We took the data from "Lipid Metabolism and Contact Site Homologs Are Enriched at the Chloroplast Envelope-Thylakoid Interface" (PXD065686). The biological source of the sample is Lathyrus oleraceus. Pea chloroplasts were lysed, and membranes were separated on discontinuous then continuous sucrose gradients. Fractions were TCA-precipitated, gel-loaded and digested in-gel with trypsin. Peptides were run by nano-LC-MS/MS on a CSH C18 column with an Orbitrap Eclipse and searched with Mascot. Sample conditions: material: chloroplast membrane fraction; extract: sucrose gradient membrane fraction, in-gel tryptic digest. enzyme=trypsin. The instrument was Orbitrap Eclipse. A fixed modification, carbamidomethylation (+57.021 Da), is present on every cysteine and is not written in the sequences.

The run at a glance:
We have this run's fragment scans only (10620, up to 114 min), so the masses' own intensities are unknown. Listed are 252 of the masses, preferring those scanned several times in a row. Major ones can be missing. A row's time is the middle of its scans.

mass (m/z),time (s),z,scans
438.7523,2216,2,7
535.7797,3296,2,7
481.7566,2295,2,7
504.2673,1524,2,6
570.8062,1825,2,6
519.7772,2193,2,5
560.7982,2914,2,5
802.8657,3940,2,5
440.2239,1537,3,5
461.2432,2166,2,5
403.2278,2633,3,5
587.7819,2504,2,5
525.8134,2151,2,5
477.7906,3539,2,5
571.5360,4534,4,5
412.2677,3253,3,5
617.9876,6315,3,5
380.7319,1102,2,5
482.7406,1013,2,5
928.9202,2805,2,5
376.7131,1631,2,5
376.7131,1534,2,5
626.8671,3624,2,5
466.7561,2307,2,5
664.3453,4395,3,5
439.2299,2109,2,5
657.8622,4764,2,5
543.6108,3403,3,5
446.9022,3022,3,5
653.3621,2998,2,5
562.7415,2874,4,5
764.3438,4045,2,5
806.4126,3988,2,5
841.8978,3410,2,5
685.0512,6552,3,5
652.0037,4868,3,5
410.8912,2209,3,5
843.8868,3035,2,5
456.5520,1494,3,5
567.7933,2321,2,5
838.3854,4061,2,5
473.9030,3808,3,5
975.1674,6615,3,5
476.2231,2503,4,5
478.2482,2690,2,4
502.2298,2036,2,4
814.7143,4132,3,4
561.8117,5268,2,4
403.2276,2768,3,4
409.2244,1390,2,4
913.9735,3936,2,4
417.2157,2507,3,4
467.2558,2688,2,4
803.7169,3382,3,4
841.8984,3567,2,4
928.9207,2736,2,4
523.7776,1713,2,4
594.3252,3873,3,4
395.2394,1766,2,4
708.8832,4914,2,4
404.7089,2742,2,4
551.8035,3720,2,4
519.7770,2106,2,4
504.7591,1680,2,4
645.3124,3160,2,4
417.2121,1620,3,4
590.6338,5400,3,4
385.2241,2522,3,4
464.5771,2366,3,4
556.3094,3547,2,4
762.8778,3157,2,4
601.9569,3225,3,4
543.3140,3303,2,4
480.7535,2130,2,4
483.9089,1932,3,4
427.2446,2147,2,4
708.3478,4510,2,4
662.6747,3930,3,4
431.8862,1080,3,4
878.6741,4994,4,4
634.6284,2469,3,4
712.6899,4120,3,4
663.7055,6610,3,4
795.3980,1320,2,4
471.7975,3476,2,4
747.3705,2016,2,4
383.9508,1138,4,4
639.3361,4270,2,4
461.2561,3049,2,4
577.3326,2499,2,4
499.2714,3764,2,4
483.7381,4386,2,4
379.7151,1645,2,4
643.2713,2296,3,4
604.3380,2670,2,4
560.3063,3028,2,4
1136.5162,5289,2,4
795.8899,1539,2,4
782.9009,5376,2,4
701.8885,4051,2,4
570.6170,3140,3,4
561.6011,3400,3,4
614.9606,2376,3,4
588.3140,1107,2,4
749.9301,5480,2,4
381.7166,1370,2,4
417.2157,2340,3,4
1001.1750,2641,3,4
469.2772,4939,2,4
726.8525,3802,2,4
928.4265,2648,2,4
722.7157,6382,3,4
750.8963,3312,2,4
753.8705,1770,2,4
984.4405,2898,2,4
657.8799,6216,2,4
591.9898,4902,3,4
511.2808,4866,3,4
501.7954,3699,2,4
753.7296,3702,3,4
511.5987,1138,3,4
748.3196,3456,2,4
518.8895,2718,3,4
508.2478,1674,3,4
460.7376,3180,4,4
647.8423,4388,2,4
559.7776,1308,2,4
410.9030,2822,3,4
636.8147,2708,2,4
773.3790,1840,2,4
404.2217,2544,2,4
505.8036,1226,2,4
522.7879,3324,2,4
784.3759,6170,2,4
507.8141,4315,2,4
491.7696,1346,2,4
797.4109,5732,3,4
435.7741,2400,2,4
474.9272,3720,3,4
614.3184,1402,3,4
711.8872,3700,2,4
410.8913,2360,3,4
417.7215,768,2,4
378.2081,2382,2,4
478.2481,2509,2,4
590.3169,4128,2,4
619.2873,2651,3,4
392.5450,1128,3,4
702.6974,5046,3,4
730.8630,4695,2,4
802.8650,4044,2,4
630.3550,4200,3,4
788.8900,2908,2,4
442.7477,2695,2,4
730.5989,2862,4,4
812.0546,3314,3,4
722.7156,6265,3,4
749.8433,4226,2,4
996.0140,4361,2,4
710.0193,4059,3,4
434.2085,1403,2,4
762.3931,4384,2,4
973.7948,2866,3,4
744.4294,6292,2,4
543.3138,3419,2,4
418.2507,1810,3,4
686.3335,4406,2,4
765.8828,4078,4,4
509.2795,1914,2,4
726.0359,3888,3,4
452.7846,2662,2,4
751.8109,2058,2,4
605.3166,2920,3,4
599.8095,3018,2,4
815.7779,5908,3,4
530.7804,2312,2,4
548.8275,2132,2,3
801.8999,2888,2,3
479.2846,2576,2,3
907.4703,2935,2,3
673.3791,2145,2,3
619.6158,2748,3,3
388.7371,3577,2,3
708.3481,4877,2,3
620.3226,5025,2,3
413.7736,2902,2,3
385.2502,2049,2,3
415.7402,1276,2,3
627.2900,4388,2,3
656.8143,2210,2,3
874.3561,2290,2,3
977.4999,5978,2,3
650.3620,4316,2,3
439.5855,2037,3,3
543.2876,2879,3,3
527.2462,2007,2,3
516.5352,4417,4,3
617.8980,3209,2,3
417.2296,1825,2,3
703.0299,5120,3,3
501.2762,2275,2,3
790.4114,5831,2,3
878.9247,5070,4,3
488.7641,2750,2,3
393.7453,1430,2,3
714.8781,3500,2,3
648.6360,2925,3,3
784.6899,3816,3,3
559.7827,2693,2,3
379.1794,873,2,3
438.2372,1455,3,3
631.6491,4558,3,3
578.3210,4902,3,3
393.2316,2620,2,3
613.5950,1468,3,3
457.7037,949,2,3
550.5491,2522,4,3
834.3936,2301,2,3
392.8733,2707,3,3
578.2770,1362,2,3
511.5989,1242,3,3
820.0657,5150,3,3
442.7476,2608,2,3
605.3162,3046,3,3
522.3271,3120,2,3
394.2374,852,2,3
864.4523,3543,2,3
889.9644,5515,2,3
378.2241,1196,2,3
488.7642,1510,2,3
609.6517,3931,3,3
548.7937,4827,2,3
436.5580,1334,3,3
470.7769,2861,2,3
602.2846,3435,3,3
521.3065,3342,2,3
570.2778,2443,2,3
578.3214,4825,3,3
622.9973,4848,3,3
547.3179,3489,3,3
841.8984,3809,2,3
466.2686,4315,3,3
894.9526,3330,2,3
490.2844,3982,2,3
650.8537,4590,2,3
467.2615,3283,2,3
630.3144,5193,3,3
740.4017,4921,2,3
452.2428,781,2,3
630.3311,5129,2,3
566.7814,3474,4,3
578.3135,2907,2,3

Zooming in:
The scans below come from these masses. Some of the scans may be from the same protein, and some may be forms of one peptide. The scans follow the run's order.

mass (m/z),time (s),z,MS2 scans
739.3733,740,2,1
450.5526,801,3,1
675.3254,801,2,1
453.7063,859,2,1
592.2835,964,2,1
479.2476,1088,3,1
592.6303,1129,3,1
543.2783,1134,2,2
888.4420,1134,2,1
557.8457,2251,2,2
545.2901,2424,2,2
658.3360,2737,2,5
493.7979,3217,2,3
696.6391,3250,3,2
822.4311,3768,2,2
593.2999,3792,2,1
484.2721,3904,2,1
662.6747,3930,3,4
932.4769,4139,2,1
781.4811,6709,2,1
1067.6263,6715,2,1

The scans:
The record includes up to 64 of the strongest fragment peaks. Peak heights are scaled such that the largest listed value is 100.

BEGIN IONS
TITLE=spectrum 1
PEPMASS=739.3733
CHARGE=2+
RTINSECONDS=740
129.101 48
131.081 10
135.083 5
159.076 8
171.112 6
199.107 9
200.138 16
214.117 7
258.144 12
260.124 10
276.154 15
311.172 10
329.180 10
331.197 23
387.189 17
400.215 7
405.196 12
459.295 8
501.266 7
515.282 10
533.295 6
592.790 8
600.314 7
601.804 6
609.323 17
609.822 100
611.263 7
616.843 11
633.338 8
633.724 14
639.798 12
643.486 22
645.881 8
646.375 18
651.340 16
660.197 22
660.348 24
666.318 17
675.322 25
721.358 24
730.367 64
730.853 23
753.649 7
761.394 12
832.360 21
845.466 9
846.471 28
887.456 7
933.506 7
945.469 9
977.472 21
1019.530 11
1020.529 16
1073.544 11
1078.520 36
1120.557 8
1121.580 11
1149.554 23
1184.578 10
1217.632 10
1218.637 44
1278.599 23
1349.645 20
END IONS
Ion assignments:
276.15,y2 +EK
405.20,y3 +E
533.30,y4 +K
646.38,y5 +L
761.39,y6 +D
977.47,y8 +SE
1078.52,y9 +T
1149.55,y10 +A
1278.60,y11 +E
639.80,y11^2
1349.65,y12 +A
675.32,y12^2
200.14,b2 +KA
329.18,b3 +E
400.22,b4 +A
501.27,b5 +T
832.36,b8 +SED
1073.54,b10 +LK
601.80,b11^2 +E
666.32,b12^2 +E
129.10,y1-H2O
258.14,y2-H2O
387.19,y3-H2O
515.28,y4-H2O
311.17,b3-H2O
1184.58,b11-H2O
592.79,b11-H2O^2
730.37,p-H2O^2
730.85,p-NH3^2
260.12,internal ATS
Candidate: KAEATSEDLKEEK (0.99)
Protein: MAR-binding filament-like protein 1-1 (KIW84_074473, A0A9D4ZZZ5)

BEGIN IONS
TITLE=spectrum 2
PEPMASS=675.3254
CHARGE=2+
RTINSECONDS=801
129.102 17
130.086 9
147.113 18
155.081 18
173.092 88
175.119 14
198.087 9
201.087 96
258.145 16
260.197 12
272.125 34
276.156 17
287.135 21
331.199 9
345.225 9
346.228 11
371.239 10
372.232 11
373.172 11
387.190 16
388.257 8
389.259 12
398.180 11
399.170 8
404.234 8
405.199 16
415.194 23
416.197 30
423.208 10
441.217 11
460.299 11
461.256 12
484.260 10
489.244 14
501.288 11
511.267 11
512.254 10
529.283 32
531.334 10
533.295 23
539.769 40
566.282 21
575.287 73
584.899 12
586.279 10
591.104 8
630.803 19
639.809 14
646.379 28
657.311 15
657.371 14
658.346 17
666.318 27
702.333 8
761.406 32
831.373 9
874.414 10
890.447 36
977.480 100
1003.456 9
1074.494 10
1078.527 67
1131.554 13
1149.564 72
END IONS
Relative to scan 1, this peptide measures about 128.10 Da lighter. Shared peaks include that scan's y3, y4, y5, y6, y8, y9, y10 and y11^2. Moved by the same mass: that scan's b3 to 201.09 (b2 here), b4 to 272.13 (b3 here), b5 to 373.17 (b4 here).
Ion assignments:
147.11,y1 +K
276.16,y2 +E
405.20,y3 +E
533.30,y4 +K
646.38,y5 +L
761.41,y6 +D
890.45,y7 +E
977.48,y8 +S
489.24,y8^2
1078.53,y9 +T
539.77,y9^2
1149.56,y10 +A
575.29,y10^2
639.81,y11^2 +E
201.09,b2 +AE
272.13,b3 +A
373.17,b4 +T
1074.49,b10
129.10,y1-H2O
130.09,y1-NH3
258.15,y2-H2O
387.19,y3-H2O
1131.55,y10-H2O
566.28,y10-H2O^2
630.80,y11-H2O^2
173.09,a2
666.32,p-H2O^2
Candidate: AEATSEDLKEEK (0.99)
Protein: MAR-binding filament-like protein 1-1 (KIW84_074473, A0A9D4ZZZ5)

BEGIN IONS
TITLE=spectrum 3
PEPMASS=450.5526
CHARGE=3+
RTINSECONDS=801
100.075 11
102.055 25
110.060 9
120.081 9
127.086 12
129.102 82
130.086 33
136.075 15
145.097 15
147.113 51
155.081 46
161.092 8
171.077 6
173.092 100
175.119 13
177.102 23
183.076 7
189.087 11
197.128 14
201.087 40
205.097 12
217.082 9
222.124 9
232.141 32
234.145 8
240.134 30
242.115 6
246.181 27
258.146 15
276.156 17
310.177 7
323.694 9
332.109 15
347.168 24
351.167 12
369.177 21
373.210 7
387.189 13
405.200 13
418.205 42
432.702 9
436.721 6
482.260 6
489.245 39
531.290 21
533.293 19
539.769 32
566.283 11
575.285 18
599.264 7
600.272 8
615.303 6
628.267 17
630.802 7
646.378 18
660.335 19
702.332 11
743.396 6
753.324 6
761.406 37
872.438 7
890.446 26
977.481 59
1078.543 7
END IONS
The same neutral mass as scan 2, in a different charge state and at about the same time. Shared peaks include that scan's y5, y6, y7, y8, y8^2, y9, y9^2 and y10^2.
Ion assignments:
147.11,y1 +K
276.16,y2 +E
405.20,y3 +E
533.29,y4 +K
646.38,y5 +L
323.69,y5^2
761.41,y6 +D
890.45,y7 +E
977.48,y8 +S
489.25,y8^2
1078.54,y9 +T
539.77,y9^2
575.29,y10^2 +A
201.09,b2 +AE
129.10,y1-H2O
130.09,y1-NH3
258.15,y2-H2O
387.19,y3-H2O
743.40,y6-H2O
872.44,y7-H2O
436.72,y7-H2O^2
566.28,y10-H2O^2
630.80,y11-H2O^2
183.08,b2-H2O
173.09,a2
161.09,internal TS-CO
171.08,internal TS-H2O
189.09,internal TS
217.08,internal SE
332.11,internal SED
102.06,immonium E
Candidate: AEATSEDLKEEK (0.99)
Protein: MAR-binding filament-like protein 1-1 (KIW84_074473, A0A9D4ZZZ5)

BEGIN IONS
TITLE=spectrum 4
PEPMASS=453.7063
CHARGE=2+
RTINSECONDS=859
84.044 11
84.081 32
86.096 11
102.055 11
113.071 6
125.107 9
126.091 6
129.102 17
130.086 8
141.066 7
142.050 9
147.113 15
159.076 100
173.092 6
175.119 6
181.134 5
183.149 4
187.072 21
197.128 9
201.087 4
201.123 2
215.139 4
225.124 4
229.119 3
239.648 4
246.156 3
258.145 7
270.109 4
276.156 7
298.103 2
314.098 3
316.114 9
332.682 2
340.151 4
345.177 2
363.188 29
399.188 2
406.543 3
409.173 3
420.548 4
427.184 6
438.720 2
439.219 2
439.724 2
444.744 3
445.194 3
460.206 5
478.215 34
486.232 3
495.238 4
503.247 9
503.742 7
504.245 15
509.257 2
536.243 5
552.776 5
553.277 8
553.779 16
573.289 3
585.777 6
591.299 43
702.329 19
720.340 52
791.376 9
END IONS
Ion assignments:
147.11,y1 +K
276.16,y2 +E
363.19,y3 +S
478.22,y4 +D
591.30,y5 +L
720.34,y6 +E
791.38,y7 +A
187.07,b2 +N(deam)A
316.11,b3 +E
129.10,y1-H2O
130.09,y1-NH3
258.15,y2-H2O
345.18,y3-H2O
460.21,y4-H2O
573.29,y5-H2O
702.33,y6-H2O
298.10,b3-H2O
159.08,a2
445.19,p-NH3^2
173.09,internal AE-CO
201.09,internal AE
201.12,internal LD-CO
229.12,internal LD
84.04,immonium E-H2O
84.08,immonium K-NH3
86.10,immonium L/I
102.06,immonium E
Candidate: N(deam)AELDSEK (0.99)
Protein: Chlorophyll a-b binding protein, chloroplastic (KIW84_076717, A0A9D5A3V3)

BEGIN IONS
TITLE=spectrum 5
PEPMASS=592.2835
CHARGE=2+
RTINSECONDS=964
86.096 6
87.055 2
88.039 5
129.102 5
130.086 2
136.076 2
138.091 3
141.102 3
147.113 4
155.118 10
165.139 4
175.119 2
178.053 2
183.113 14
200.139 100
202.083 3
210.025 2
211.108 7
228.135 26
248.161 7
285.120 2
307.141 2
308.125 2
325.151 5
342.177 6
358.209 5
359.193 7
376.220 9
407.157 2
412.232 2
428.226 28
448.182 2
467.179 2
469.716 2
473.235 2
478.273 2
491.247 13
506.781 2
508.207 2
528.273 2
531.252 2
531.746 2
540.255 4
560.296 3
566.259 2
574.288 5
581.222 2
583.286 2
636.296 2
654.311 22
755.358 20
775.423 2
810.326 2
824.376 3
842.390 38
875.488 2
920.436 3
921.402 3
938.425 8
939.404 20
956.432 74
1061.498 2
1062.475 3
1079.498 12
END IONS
Ion assignments:
147.11,y1 +K
248.16,y2 +T
376.22,y3 +Q
491.25,y4 +D
654.31,y5 +Y
755.36,y6 +T
842.39,y7 +S
956.43,y8 +N
228.14,b2 +NL
342.18,b3 +N
129.10,y1-H2O
130.09,y1-NH3
358.21,y3-H2O
359.19,y3-NH3
473.24,y4-H2O
636.30,y5-H2O
824.38,y7-H2O
938.43,y8-H2O
939.40,y8-NH3
469.72,y8-H2O^2
211.11,b2-NH3
325.15,b3-NH3
87.06,a1
200.14,a2
202.08,internal NS
407.16,internal YDQ
467.18,internal STYD
508.21,internal TYDQ
86.10,immonium L/I
88.04,immonium D
136.08,immonium Y
Candidate: NLNSTYDQTK (0.99)
Protein: MAR-binding filament-like protein 1-1 (KIW84_074473, A0A9D4ZZZ5)

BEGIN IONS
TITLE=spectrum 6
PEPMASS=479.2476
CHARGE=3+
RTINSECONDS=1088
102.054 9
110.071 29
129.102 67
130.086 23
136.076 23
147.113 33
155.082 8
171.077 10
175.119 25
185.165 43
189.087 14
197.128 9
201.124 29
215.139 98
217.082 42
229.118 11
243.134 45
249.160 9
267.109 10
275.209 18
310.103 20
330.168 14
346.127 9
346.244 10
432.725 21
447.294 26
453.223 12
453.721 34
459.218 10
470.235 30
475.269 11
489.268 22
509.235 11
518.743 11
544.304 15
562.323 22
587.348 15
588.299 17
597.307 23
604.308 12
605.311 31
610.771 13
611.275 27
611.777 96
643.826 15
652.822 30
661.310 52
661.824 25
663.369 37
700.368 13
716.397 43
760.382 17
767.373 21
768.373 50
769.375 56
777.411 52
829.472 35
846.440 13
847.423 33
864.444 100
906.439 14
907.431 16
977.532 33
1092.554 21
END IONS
Ion assignments:
147.11,y1 +K
275.21,y2 +K
346.24,y3 +A
447.29,y4 +T
562.32,y5 +D
663.37,y6 +T
777.41,y7 +N
864.44,y8 +S
432.73,y8^2
977.53,y9 +L
489.27,y9^2
1092.55,y10 +D
597.31,y11^2 +T
661.82,y12^2 +E
243.13,b2 +LE
129.10,y1-H2O
130.09,y1-NH3
544.30,y5-H2O
760.38,y7-NH3
846.44,y8-H2O
847.42,y8-NH3
588.30,y11-H2O^2
652.82,y12-H2O^2
215.14,a2
189.09,internal TD-CO
201.12,internal LS
217.08,internal TD
229.12,internal DL
330.17,internal TDL
346.13,internal ETD
102.05,immonium E
Candidate: LETDLSNTDTAKK (0.99)
Protein: MAR-binding filament-like protein 1-1 (KIW84_074473, A0A9D4ZZZ5)

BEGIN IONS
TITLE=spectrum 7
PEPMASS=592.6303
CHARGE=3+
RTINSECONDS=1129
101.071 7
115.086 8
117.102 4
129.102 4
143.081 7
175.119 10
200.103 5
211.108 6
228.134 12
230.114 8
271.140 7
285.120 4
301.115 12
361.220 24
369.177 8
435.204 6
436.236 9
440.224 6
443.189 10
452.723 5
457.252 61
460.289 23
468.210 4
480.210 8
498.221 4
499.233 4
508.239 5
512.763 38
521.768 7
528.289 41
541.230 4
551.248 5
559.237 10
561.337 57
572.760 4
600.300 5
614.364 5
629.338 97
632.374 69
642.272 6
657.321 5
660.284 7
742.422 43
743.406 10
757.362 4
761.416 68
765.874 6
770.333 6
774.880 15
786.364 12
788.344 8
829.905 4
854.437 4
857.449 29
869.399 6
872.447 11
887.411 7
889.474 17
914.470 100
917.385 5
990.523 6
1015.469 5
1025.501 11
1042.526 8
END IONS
Ion assignments:
175.12,y1 +R
361.22,y3 +SV
460.29,y4 +V
561.34,y5 +T
632.37,y6 +A
761.42,y7 +E
889.47,y8 +Q
990.52,y9 +T
774.88,y14^2
228.13,b2 +VQ
600.30,b5 +KDE
657.32,b6 +G
786.36,b7 +E
887.41,b8 +T
1015.47,b9 +Q
508.24,b9^2
572.76,b10^2 +E
614.36,y6-H2O
743.41,y7-H2O
872.45,y8-NH3
436.24,y8-H2O^2
765.87,y14-H2O^2
829.91,y15-H2O^2
211.11,b2-NH3
869.40,b8-H2O
435.20,b8-H2O^2
499.23,b9-H2O^2
230.11,internal TQ
101.07,immonium Q
Candidate: VQKDEGETQEATVSVR (0.99)
Protein: MAR-binding filament-like protein 1-1 (KIW84_074473, A0A9D4ZZZ5)

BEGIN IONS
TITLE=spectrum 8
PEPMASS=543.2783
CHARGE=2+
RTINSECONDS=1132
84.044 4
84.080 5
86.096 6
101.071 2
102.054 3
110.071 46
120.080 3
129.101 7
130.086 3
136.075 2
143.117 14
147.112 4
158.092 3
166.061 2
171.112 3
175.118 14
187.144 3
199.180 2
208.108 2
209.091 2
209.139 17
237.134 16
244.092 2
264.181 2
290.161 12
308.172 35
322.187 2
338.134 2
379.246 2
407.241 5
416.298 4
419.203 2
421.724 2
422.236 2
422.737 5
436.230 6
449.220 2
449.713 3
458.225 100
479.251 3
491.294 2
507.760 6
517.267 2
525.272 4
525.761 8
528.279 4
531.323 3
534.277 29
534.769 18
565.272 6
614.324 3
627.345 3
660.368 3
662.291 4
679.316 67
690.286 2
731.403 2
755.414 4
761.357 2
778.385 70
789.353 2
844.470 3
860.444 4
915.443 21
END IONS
Ion assignments:
175.12,y1 +R
322.19,y2 +F
436.23,y3 +N
565.27,y4 +E
679.32,y5 +N
778.39,y6 +V
915.44,y7 +H
458.23,y7^2
507.76,y8^2 +V
171.11,b2 +AV
308.17,b3 +H
407.24,b4 +V
158.09,y1-NH3
419.20,y3-NH3
662.29,y5-NH3
761.36,y6-NH3
449.22,y7-H2O^2
449.71,y7-NH3^2
290.16,b3-H2O
143.12,a2
379.25,a4
534.28,p-H2O^2
534.77,p-NH3^2
209.14,internal VH-CO
237.13,internal VH
244.09,internal NE
84.04,immonium E-H2O
102.05,immonium E
110.07,immonium H
120.08,immonium F
Candidate: AVHVNENFR (0.99)
Protein: Thylakoid lumenal protein TL20.3, chloroplastic (KIW84_025236, A0A9D4YLC0)

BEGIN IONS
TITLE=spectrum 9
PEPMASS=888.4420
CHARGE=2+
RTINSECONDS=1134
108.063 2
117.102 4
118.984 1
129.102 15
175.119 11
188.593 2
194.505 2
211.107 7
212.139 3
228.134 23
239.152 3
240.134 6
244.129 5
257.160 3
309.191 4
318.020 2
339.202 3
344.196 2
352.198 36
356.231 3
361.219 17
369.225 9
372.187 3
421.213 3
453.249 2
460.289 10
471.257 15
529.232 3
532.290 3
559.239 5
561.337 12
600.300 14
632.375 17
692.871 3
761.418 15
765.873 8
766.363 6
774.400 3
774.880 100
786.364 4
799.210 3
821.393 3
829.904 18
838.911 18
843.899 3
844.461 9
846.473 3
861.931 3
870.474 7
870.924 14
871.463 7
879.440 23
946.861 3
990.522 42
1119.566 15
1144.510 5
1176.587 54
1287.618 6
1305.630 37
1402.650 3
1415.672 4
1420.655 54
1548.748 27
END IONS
The same neutral mass as scan 7, at another charge and at about the same time. Shared peaks include that scan's y1, y3, y4, y5, y6, y7, y9 and y14^2.
Ion assignments:
175.12,y1 +R
361.22,y3 +SV
460.29,y4 +V
561.34,y5 +T
632.38,y6 +A
761.42,y7 +E
990.52,y9 +TQ
1119.57,y10 +E
1176.59,y11 +G
1305.63,y12 +E
1420.66,y13 +D
1548.75,y14 +K
774.88,y14^2
838.91,y15^2 +Q
228.13,b2 +VQ
356.23,b3 +K
471.26,b4 +D
600.30,b5 +E
786.36,b7 +GE
1144.51,b10 +TQE
1415.67,b13 +ATV
257.16,y2-NH3
344.20,y3-NH3
871.46,y8-H2O
1287.62,y12-H2O
1402.65,y13-H2O
765.87,y14-H2O^2
766.36,y14-NH3^2
829.90,y15-H2O^2
211.11,b2-NH3
339.20,b3-NH3
453.25,b4-H2O
879.44,p-H2O^2
244.13,internal KD
372.19,internal QKD
Candidate: VQKDEGETQEATVSVR (0.99)
Protein: MAR-binding filament-like protein 1-1 (KIW84_074473, A0A9D4ZZZ5)

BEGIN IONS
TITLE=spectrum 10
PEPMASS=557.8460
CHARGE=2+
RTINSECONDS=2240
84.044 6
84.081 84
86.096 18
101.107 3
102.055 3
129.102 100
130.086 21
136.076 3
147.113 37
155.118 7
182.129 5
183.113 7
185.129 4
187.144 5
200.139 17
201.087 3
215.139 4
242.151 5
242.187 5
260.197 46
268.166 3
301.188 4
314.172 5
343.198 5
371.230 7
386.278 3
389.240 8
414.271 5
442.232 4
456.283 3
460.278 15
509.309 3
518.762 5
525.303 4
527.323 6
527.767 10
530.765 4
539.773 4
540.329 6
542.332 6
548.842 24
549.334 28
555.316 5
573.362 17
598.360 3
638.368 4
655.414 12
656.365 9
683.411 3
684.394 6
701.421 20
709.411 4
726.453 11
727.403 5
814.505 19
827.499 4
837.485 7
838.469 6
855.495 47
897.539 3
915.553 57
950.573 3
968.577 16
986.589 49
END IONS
Ion assignments:
147.11,y1 +K
260.20,y2 +I
389.24,y3 +E
460.28,y4 +A
573.36,y5 +L
701.42,y6 +Q
814.51,y7 +L
915.55,y8 +T
986.59,y9 +A
200.14,b2 +KA
301.19,b3 +T
414.27,b4 +L
542.33,b5 +Q
655.41,b6 +L
726.45,b7 +A
855.50,b8 +E
968.58,b9 +I
129.10,y1-H2O
130.09,y1-NH3
242.19,y2-H2O
371.23,y3-H2O
683.41,y6-H2O
684.39,y6-NH3
897.54,y8-H2O
182.13,b2-H2O
183.11,b2-NH3
525.30,b5-NH3
837.49,b8-H2O
838.47,b8-NH3
950.57,b9-H2O
101.11,a1
386.28,a4
827.50,a8
548.84,p-H2O^2
549.33,p-NH3^2
185.13,internal LA
187.14,internal TL-CO
201.09,internal AE
215.14,internal TL
242.15,internal LQ
314.17,internal LAE
343.20,internal TLQ
442.23,internal QLAE
456.28,internal TLQL
84.04,immonium E-H2O
84.08,immonium K-NH3
86.10,immonium L/I
102.06,immonium E
Candidate: KATLQLAEIK (0.99)
Protein: Chlorophyll a-b binding protein, chloroplastic (KIW84_076717, A0A9D5A3V3)

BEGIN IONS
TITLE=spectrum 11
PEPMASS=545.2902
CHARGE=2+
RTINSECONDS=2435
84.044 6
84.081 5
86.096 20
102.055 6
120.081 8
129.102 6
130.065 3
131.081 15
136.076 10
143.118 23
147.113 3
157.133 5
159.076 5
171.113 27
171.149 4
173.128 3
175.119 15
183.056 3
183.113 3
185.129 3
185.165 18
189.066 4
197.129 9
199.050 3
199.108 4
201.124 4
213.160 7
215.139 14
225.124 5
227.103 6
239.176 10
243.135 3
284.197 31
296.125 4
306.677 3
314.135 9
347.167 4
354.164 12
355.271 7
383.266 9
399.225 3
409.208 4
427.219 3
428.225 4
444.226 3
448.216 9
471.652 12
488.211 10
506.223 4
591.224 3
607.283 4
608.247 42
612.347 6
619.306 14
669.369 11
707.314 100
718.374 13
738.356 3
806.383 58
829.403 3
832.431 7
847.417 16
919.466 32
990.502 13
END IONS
Ion assignments:
175.12,y1 +R
347.17,y3 +GD
448.22,y4 +T
608.25,y5 +C
707.31,y6 +V
354.16,y6^2
806.38,y7 +V
919.47,y8 +L
990.50,y9 +A
171.11,b2 +VA
284.20,b3 +L
383.27,b4 +V
591.22,y5-NH3
143.12,a2
355.27,a4
131.08,internal TG-CO
157.13,internal AL-CO
159.08,internal TG
185.13,internal AL
185.17,internal LV-CO
213.16,internal LV
86.10,immonium L/I
Candidate: VALVVCTGDR (0.99)
Protein: ATP synthase gamma chain, chloroplastic (ATPC, P28552)

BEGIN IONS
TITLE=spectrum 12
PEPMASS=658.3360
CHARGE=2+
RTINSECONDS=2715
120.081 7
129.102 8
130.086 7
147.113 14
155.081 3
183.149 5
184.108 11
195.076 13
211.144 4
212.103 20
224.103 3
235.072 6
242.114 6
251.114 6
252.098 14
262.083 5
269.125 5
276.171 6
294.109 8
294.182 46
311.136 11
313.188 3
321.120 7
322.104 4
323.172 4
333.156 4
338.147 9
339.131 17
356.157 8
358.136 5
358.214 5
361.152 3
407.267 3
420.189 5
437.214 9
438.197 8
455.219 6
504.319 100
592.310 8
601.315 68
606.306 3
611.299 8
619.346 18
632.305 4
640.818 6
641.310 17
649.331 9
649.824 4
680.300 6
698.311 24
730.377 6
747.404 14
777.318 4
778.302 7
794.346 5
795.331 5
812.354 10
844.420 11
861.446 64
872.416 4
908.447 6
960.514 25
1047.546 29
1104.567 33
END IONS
Ion assignments:
147.11,y1 +K
294.18,y2 +F
407.27,y3 +I
504.32,y4 +P
619.35,y5 +D
747.40,y6 +Q
861.45,y7 +N
960.51,y8 +V
1047.55,y9 +S
1104.57,y10 +G
601.32,y11^2 +P
212.10,b2 +NP
269.13,b3 +G
356.16,b4 +S
812.35,b8
129.10,y1-H2O
130.09,y1-NH3
276.17,y2-H2O
730.38,y6-NH3
844.42,y7-NH3
592.31,y11-H2O^2
195.08,b2-NH3
251.11,b3-H2O
252.10,b3-NH3
338.15,b4-H2O
339.13,b4-NH3
437.21,b5-H2O
438.20,b5-NH3
680.30,b7-NH3
794.35,b8-H2O
795.33,b8-NH3
184.11,a2
649.33,p-H2O^2
649.82,p-NH3^2
155.08,internal PG
183.15,internal PI-CO
211.14,internal PI
224.10,internal PGS-H2O
242.11,internal PGS
358.14,internal NQD
358.21,internal PIF
120.08,immonium F
Candidate: NPGSVNQDPIFK (0.99)
Protein: Chlorophyll a-b binding protein P4, chloroplastic (lhcA-P4, Q9SQL2)

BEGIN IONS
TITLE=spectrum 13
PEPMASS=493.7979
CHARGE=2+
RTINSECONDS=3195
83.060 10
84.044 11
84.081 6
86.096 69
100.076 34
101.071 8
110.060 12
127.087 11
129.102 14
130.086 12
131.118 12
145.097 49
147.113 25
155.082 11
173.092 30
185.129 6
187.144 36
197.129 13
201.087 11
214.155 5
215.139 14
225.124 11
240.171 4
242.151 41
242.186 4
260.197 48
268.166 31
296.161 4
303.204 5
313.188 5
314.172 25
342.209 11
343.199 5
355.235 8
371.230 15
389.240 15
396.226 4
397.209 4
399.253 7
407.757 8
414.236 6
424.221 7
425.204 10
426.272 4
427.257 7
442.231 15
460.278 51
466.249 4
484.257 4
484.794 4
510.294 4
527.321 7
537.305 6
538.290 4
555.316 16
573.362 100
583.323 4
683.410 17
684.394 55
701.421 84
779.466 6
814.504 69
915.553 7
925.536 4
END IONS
Relative to scan 10, this peptide measures about 128.10 Da lighter. Shared peaks include scan 10's y1, y2, y3, y4, y5, y6, y7 and y8. Moved by the same mass: that scan's b3 to 173.09 (b2 here), b5 to 414.24 (b4 here), b6 to 527.32 (b5 here).
Ion assignments:
147.11,y1 +K
260.20,y2 +I
389.24,y3 +E
460.28,y4 +A
573.36,y5 +L
701.42,y6 +Q
814.50,y7 +L
407.76,y7^2
915.55,y8 +T
173.09,b2 +AT
414.24,b4 +LQ
527.32,b5 +L
129.10,y1-H2O
130.09,y1-NH3
242.19,y2-H2O
371.23,y3-H2O
683.41,y6-H2O
684.39,y6-NH3
342.21,y6-H2O^2
155.08,b2-H2O
268.17,b3-H2O
396.23,b4-H2O
397.21,b4-NH3
510.29,b5-NH3
145.10,a2
484.79,p-H2O^2
185.13,internal LA
187.14,internal TL-CO
197.13,internal TL-H2O
201.09,internal AE
214.16,internal LQ-CO
215.14,internal TL
242.15,internal LQ
296.16,internal LAE-H2O
313.19,internal QLA
314.17,internal LAE
343.20,internal TLQ
355.24,internal LQL
426.27,internal LQLA
427.26,internal LAEI
442.23,internal QLAE
84.04,immonium E-H2O
84.08,immonium K-NH3
86.10,immonium L/I
101.07,immonium Q
Candidate: ATLQLAEIK (0.99)
Protein: Chlorophyll a-b binding protein, chloroplastic (KIW84_076717, A0A9D5A3V3)

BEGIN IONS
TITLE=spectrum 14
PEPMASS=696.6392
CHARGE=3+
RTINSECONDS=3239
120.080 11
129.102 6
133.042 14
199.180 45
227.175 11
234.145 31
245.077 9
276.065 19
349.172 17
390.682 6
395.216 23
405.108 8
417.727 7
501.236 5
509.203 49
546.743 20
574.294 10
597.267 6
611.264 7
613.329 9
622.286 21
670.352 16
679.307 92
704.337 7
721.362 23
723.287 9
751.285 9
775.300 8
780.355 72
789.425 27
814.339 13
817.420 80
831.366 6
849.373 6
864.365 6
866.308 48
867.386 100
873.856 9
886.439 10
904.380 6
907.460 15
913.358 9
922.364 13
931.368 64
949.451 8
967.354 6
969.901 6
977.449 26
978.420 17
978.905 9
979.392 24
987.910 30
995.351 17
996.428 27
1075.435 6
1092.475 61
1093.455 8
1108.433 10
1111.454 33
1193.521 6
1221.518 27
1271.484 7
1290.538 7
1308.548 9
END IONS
Ion assignments:
234.15,y2 +SK
349.17,y3 +D
509.20,y4 +C
622.29,y5 +L
679.31,y6 +G
780.36,y7 +T
390.68,y7^2
867.39,y8 +S
996.43,y9 +E
1111.45,y10 +D
1271.48,y11 +C
873.86,y15^2
931.37,y16^2 +D
987.91,y17^2 +L
227.18,b2 +LL
613.33,b5 +DRD
670.35,b6 +G
817.42,b7 +F
977.45,b8 +C
1092.48,b9 +D
546.74,b9^2
1221.52,b10 +E
611.26,b10^2
1308.55,b11 +S
129.10,y1-H2O
849.37,y8-H2O
978.42,y9-H2O
1093.46,y10-H2O
922.36,y16-H2O^2
978.91,y17-H2O^2
1290.54,b11-H2O
199.18,a2
789.43,a7
949.45,a8
1193.52,a10
245.08,internal DE
276.07,internal CD
405.11,internal CDE
120.08,immonium F
133.04,immonium C(cam)
Candidate: LLDRDGFCDESTGLCDSK (0.99)
Protein: Thylakoid lumenal protein TL20.3, chloroplastic (KIW84_025236, A0A9D4YLC0)

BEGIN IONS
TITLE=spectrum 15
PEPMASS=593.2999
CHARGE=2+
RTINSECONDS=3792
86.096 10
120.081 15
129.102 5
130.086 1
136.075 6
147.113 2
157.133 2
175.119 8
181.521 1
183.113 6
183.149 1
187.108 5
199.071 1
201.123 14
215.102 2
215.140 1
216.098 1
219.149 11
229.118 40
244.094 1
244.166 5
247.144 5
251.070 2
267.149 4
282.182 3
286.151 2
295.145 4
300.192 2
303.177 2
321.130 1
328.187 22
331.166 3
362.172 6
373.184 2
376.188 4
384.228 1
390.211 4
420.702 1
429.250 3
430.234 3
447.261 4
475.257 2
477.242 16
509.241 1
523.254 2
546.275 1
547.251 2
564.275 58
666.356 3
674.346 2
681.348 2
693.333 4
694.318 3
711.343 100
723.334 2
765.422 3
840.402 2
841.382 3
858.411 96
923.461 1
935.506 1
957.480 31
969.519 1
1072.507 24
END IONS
Ion assignments:
175.12,y1 +R
303.18,y2 +Q
390.21,y3 +S
477.24,y4 +S
564.28,y5 +S
711.34,y6 +F
858.41,y7 +F
957.48,y8 +V
1072.51,y9 +D
229.12,b2 +ID
328.19,b3 +V
475.26,b4 +F
286.15,y2-NH3
373.18,y3-NH3
547.25,y5-NH3
693.33,y6-H2O
694.32,y6-NH3
840.40,y7-H2O
841.38,y7-NH3
420.70,y7-H2O^2
201.12,a2
300.19,a3
447.26,a4
187.11,internal DV-CO
215.10,internal DV
216.10,internal SQ
219.15,internal VF-CO
247.14,internal VF
267.15,internal FF-CO
295.15,internal FF
362.17,internal DVF
509.24,internal DVFF
86.10,immonium L/I
120.08,immonium F
Candidate: IDVFFSSSQR (0.99)
Protein: Uncharacterized protein (KIW84_011662, A0A9D5BFJ3)

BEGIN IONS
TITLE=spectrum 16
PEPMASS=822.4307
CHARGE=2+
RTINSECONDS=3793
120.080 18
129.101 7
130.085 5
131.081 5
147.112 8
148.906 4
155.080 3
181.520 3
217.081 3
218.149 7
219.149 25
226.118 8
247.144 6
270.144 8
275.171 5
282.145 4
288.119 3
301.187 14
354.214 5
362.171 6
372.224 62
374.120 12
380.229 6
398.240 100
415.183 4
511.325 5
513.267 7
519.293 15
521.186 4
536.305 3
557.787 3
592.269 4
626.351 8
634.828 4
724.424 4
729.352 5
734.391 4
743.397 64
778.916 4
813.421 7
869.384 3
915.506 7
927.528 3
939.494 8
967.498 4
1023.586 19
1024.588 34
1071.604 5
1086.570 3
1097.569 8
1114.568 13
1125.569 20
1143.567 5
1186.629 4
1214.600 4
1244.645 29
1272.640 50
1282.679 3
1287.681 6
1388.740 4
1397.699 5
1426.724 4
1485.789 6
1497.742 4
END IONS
Ion assignments:
147.11,y1 +K
218.15,y2 +A
275.17,y3 +G
372.22,y4 +P
519.29,y5 +F
915.51,y8 +PLW
1071.60,y9 +R
536.31,y9^2
1186.63,y10 +D
1287.68,y11 +T
1388.74,y12 +T
1485.79,y13 +P
743.40,y13^2
778.92,y14^2 +A
729.35,b7
939.49,b9 +PL
1125.57,b10 +W
1272.64,b11 +F
1426.72,b13 +PG
1497.74,b14 +A
129.10,y1-H2O
130.09,y1-NH3
354.21,y4-H2O
734.39,y13-H2O^2
131.08,a2
1097.57,a10
1244.65,a11
813.42,p-H2O^2
155.08,internal PG
217.08,internal TD
226.12,internal PGA
270.14,internal APT
415.18,internal PTTD
120.08,immonium F
Candidate: SAPTTDRPLWFPGAK (0.99)
Protein: Chlorophyll a-b binding protein, chloroplastic (KIW84_076717, A0A9D5A3V3)

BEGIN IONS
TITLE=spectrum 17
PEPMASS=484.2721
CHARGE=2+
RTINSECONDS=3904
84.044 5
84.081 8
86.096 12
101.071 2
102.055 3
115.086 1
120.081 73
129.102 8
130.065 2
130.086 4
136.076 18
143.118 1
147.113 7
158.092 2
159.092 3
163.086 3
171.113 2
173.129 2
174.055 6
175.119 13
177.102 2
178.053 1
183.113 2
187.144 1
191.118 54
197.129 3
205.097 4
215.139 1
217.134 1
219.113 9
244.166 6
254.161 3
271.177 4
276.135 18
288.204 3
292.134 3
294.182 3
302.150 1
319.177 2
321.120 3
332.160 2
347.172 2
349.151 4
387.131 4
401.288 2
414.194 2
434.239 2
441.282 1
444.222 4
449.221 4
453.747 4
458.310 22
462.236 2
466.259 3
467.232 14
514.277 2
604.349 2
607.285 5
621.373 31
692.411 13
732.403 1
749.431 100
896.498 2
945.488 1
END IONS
Ion assignments:
175.12,y1 +R
288.20,y2 +L
401.29,y3 +I
458.31,y4 +G
621.37,y5 +Y
692.41,y6 +A
749.43,y7 +G
896.50,y8 +F
219.11,b2 +AF
276.14,b3 +G
347.17,b4 +A
158.09,y1-NH3
271.18,y2-NH3
441.28,y4-NH3
604.35,y5-NH3
732.40,y7-NH3
191.12,a2
319.18,a4
143.12,internal GI-CO
171.11,internal GI
177.10,internal FG-CO
205.10,internal FG
349.15,internal GAYG
86.10,immonium L/I
120.08,immonium F
136.08,immonium Y
Candidate: AFGAYGILR (0.99)
Protein: PROP1-like PPR domain-containing protein (KIW84_074136, A0A9D4VTC2)

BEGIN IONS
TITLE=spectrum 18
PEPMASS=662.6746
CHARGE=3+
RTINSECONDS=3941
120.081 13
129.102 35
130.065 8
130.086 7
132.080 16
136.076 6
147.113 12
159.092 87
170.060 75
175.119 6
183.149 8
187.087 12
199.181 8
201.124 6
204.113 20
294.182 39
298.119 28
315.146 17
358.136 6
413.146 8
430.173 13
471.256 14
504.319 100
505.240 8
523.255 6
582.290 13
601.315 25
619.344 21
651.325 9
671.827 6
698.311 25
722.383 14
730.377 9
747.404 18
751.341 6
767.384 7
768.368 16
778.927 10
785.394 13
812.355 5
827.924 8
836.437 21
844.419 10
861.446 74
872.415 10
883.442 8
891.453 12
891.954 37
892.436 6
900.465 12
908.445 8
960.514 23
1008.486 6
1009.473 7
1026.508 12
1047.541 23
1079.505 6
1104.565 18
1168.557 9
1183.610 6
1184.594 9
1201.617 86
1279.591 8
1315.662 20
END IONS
Compared with scan 12, this peptide measures about 670.34 Da heavier. Shared peaks include scan 12's y4, y5, y6, y7, y8, y9, y10 and y11^2. Moved by the same mass: that scan's b4 to 1026.51 (b9 here).
Ion assignments:
147.11,y1 +K
294.18,y2 +F
504.32,y4 +PI
619.34,y5 +D
747.40,y6 +Q
861.45,y7 +N
960.51,y8 +V
1047.54,y9 +S
1104.57,y10 +G
1201.62,y11 +P
601.32,y11^2
1315.66,y12 +N
722.38,y13^2 +K
778.93,y14^2 +I
836.44,y15^2 +D
900.47,y16^2 +Q
315.15,b2 +WQ
430.17,b3 +D
785.39,b6 +IKN
1026.51,b9 +PGS
129.10,y1-H2O
130.09,y1-NH3
730.38,y6-NH3
844.42,y7-NH3
1183.61,y11-H2O
1184.59,y11-NH3
827.92,y15-NH3^2
891.95,y16-NH3^2
298.12,b2-NH3
413.15,b3-NH3
767.38,b6-H2O
768.37,b6-NH3
1008.49,b9-H2O
1009.47,b9-NH3
505.24,b9-NH3^2
358.14,internal NQD
471.26,internal DIKN
120.08,immonium F
159.09,immonium W
Candidate: WQDIKNPGSVNQDPIFK (0.99)
Protein: Chlorophyll a-b binding protein P4, chloroplastic (lhcA-P4, Q9SQL2)

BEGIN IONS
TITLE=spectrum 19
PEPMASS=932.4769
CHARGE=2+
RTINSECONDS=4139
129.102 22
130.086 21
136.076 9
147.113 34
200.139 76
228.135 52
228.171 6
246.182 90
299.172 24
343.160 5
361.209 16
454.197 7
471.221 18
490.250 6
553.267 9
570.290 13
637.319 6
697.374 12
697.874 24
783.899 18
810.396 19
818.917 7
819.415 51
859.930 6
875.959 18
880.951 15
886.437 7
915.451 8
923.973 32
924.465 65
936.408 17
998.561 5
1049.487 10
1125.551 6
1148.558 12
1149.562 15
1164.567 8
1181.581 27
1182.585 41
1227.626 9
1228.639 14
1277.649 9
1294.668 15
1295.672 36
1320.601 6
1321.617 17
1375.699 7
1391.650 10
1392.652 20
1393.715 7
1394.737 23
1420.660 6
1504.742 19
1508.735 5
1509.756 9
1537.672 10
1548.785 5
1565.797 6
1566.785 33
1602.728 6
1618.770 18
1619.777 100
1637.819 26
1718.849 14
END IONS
Ion assignments:
147.11,y1 +K
246.18,y2 +V
361.21,y3 +D
490.25,y4 +E
637.32,y5 +F
1181.58,y10
1294.67,y11 +I
697.37,y12^2 +V
1565.80,y14 +GD
818.92,y15^2 +A
228.14,b2 +NL
299.17,b3 +A
471.22,b5 +GD
570.29,b6 +V
1227.63,b12
1618.77,b15 +FED
129.10,y1-H2O
130.09,y1-NH3
228.17,y2-H2O
1164.57,y10-NH3
1277.65,y11-NH3
1619.78,y15-NH3
810.40,y15-NH3^2
454.20,b5-NH3
553.27,b6-NH3
200.14,a2
923.97,p-NH3^2
343.16,internal AGDV
1228.64,b12 13C
Candidate: NLAGDVIGTRTEFEDVK (0.99)
Protein: Chlorophyll a-b binding protein, chloroplastic (KIW84_076717, A0A9D5A3V3)

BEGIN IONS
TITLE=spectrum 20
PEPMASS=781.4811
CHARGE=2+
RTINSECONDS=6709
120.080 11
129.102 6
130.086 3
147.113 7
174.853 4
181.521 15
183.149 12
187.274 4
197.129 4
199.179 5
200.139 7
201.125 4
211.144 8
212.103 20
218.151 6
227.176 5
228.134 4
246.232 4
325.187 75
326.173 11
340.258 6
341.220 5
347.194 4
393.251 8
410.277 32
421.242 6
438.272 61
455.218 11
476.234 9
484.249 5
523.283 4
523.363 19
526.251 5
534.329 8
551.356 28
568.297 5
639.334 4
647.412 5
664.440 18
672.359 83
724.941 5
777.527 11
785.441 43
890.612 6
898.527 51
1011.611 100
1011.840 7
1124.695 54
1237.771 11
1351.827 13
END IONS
Ion assignments:
147.11,y1 +K
218.15,y2 +A
347.19,y3 +E
476.23,y4 +E
672.36,y6 +PV
785.44,y7 +L
898.53,y8 +L
1011.61,y9 +I
1124.70,y10 +I
1237.77,y11 +L
1351.83,y12 +N
724.94,y13^2 +P
211.14,b2 +LP
325.19,b3 +N
438.27,b4 +L
551.36,b5 +I
664.44,b6 +I
777.53,b7 +L
890.61,b8 +L
129.10,y1-H2O
130.09,y1-NH3
200.14,y2-H2O
201.13,y2-NH3
421.24,b4-NH3
534.33,b5-NH3
647.41,b6-NH3
183.15,a2
410.28,a4
523.36,a5
197.13,internal PV
199.18,internal LI-CO
212.10,internal PN
227.18,internal LI
228.13,internal NL
326.17,internal PVE
340.26,internal LII
341.22,internal NLI
455.22,internal PVEE
526.25,internal PVEEA
Candidate: LPNLIILLPVEEAK (0.99)
Protein: PROP1-like PPR domain-containing protein (KIW84_074136, A0A9D4VTC2)

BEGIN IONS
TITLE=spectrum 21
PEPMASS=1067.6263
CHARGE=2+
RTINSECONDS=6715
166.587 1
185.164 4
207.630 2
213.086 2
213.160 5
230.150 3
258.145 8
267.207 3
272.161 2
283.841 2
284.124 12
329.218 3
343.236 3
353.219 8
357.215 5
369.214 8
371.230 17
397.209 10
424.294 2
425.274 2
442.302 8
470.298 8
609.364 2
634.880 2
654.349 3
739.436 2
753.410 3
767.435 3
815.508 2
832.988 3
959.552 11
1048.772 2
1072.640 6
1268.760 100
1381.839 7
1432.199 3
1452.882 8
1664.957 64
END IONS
Ion assignments:
815.51,y7
959.55,y9 +GS
1072.64,y10 +I
1268.76,y12 +PV
634.88,y12^2
1381.84,y13 +I
1452.88,y14 +A
1664.96,y16 +PD
832.99,y16^2
213.16,b2 +IV
371.23,b4 +TG
470.30,b5 +V
753.41,b8 +PDA
353.22,b4-H2O
185.16,a2
343.24,a4
442.30,a5
213.09,internal PD
258.15,internal VTG
284.12,internal PDA
357.22,internal VTGV
397.21,internal PDAI
Candidate: IVTGVPDAIPVIGSSVVELLR (0.90)
Protein: Cytochrome b6 (petB, D5MAM0)

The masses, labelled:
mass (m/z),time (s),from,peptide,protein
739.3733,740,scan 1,KAEATSEDLKEEK,MAR-binding filament-like protein 1-1 (A0A9D4ZZZ5)
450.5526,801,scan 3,AEATSEDLKEEK,MAR-binding filament-like protein 1-1 (A0A9D4ZZZ5)
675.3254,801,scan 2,AEATSEDLKEEK,MAR-binding filament-like protein 1-1 (A0A9D4ZZZ5)
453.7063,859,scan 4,N(deam)AELDSEK,"Chlorophyll a-b binding protein, chloroplastic (A0A9D5A3V3)"
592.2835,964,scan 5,NLNSTYDQTK,MAR-binding filament-like protein 1-1 (A0A9D4ZZZ5)
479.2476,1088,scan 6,LETDLSNTDTAKK,MAR-binding filament-like protein 1-1 (A0A9D4ZZZ5)
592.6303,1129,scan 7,VQKDEGETQEATVSVR,MAR-binding filament-like protein 1-1 (A0A9D4ZZZ5)
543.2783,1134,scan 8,AVHVNENFR,"Thylakoid lumenal protein TL20.3, chloroplastic (A0A9D4YLC0)"
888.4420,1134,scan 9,VQKDEGETQEATVSVR,MAR-binding filament-like protein 1-1 (A0A9D4ZZZ5)
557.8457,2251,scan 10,KATLQLAEIK,"Chlorophyll a-b binding protein, chloroplastic (A0A9D5A3V3)"
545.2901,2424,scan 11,VALVVCTGDR,ATPC
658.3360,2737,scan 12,NPGSVNQDPIFK,lhcA-P4
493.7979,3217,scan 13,ATLQLAEIK,"Chlorophyll a-b binding protein, chloroplastic (A0A9D5A3V3)"
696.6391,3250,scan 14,LLDRDGFCDESTGLCDSK,"Thylakoid lumenal protein TL20.3, chloroplastic (A0A9D4YLC0)"
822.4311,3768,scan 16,SAPTTDRPLWFPGAK,"Chlorophyll a-b binding protein, chloroplastic (A0A9D5A3V3)"
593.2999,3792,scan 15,IDVFFSSSQR,Uncharacterized protein (A0A9D5BFJ3)
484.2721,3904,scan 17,AFGAYGILR,PROP1-like PPR domain-containing protein (A0A9D4VTC2)
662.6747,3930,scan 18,WQDIKNPGSVNQDPIFK,lhcA-P4
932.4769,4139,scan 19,NLAGDVIGTRTEFEDVK,"Chlorophyll a-b binding protein, chloroplastic (A0A9D5A3V3)"
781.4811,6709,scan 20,LPNLIILLPVEEAK,PROP1-like PPR domain-containing protein (A0A9D4VTC2)
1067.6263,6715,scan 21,IVTGVPDAIPVIGSSVVELLR,petB

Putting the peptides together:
- Scans 1, 2, 3, 5, 6, 7 and 9: 5 peptides of MAR-binding filament-like protein 1-1 (KIW84_074473, A0A9D4ZZZ5). These scans cover residues 335-347, 397-406, 647-659 and 803-818 of its 829 residues.
- Scans 4, 10, 13, 16 and 19: 5 peptides of Chlorophyll a-b binding protein, chloroplastic (KIW84_076717, A0A9D5A3V3). These scans cover residues 50-64, 105-121, 208-215 and 236-245 of its 291 residues.
- Scans 8 and 14: 2 peptides of Thylakoid lumenal protein TL20.3, chloroplastic (KIW84_025236, A0A9D4YLC0). These scans cover residues 100-108 and 244-261 of its 261 residues.
- Scans 12 and 18: 2 peptides of Chlorophyll a-b binding protein P4, chloroplastic (lhcA-P4, Q9SQL2). These scans cover residues 157-173 of its 252 residues.
- Scans 17 and 20: 2 peptides of PROP1-like PPR domain-containing protein (KIW84_074136, A0A9D4VTC2). These scans cover residues 553-561 and 982-995 of its 1087 residues.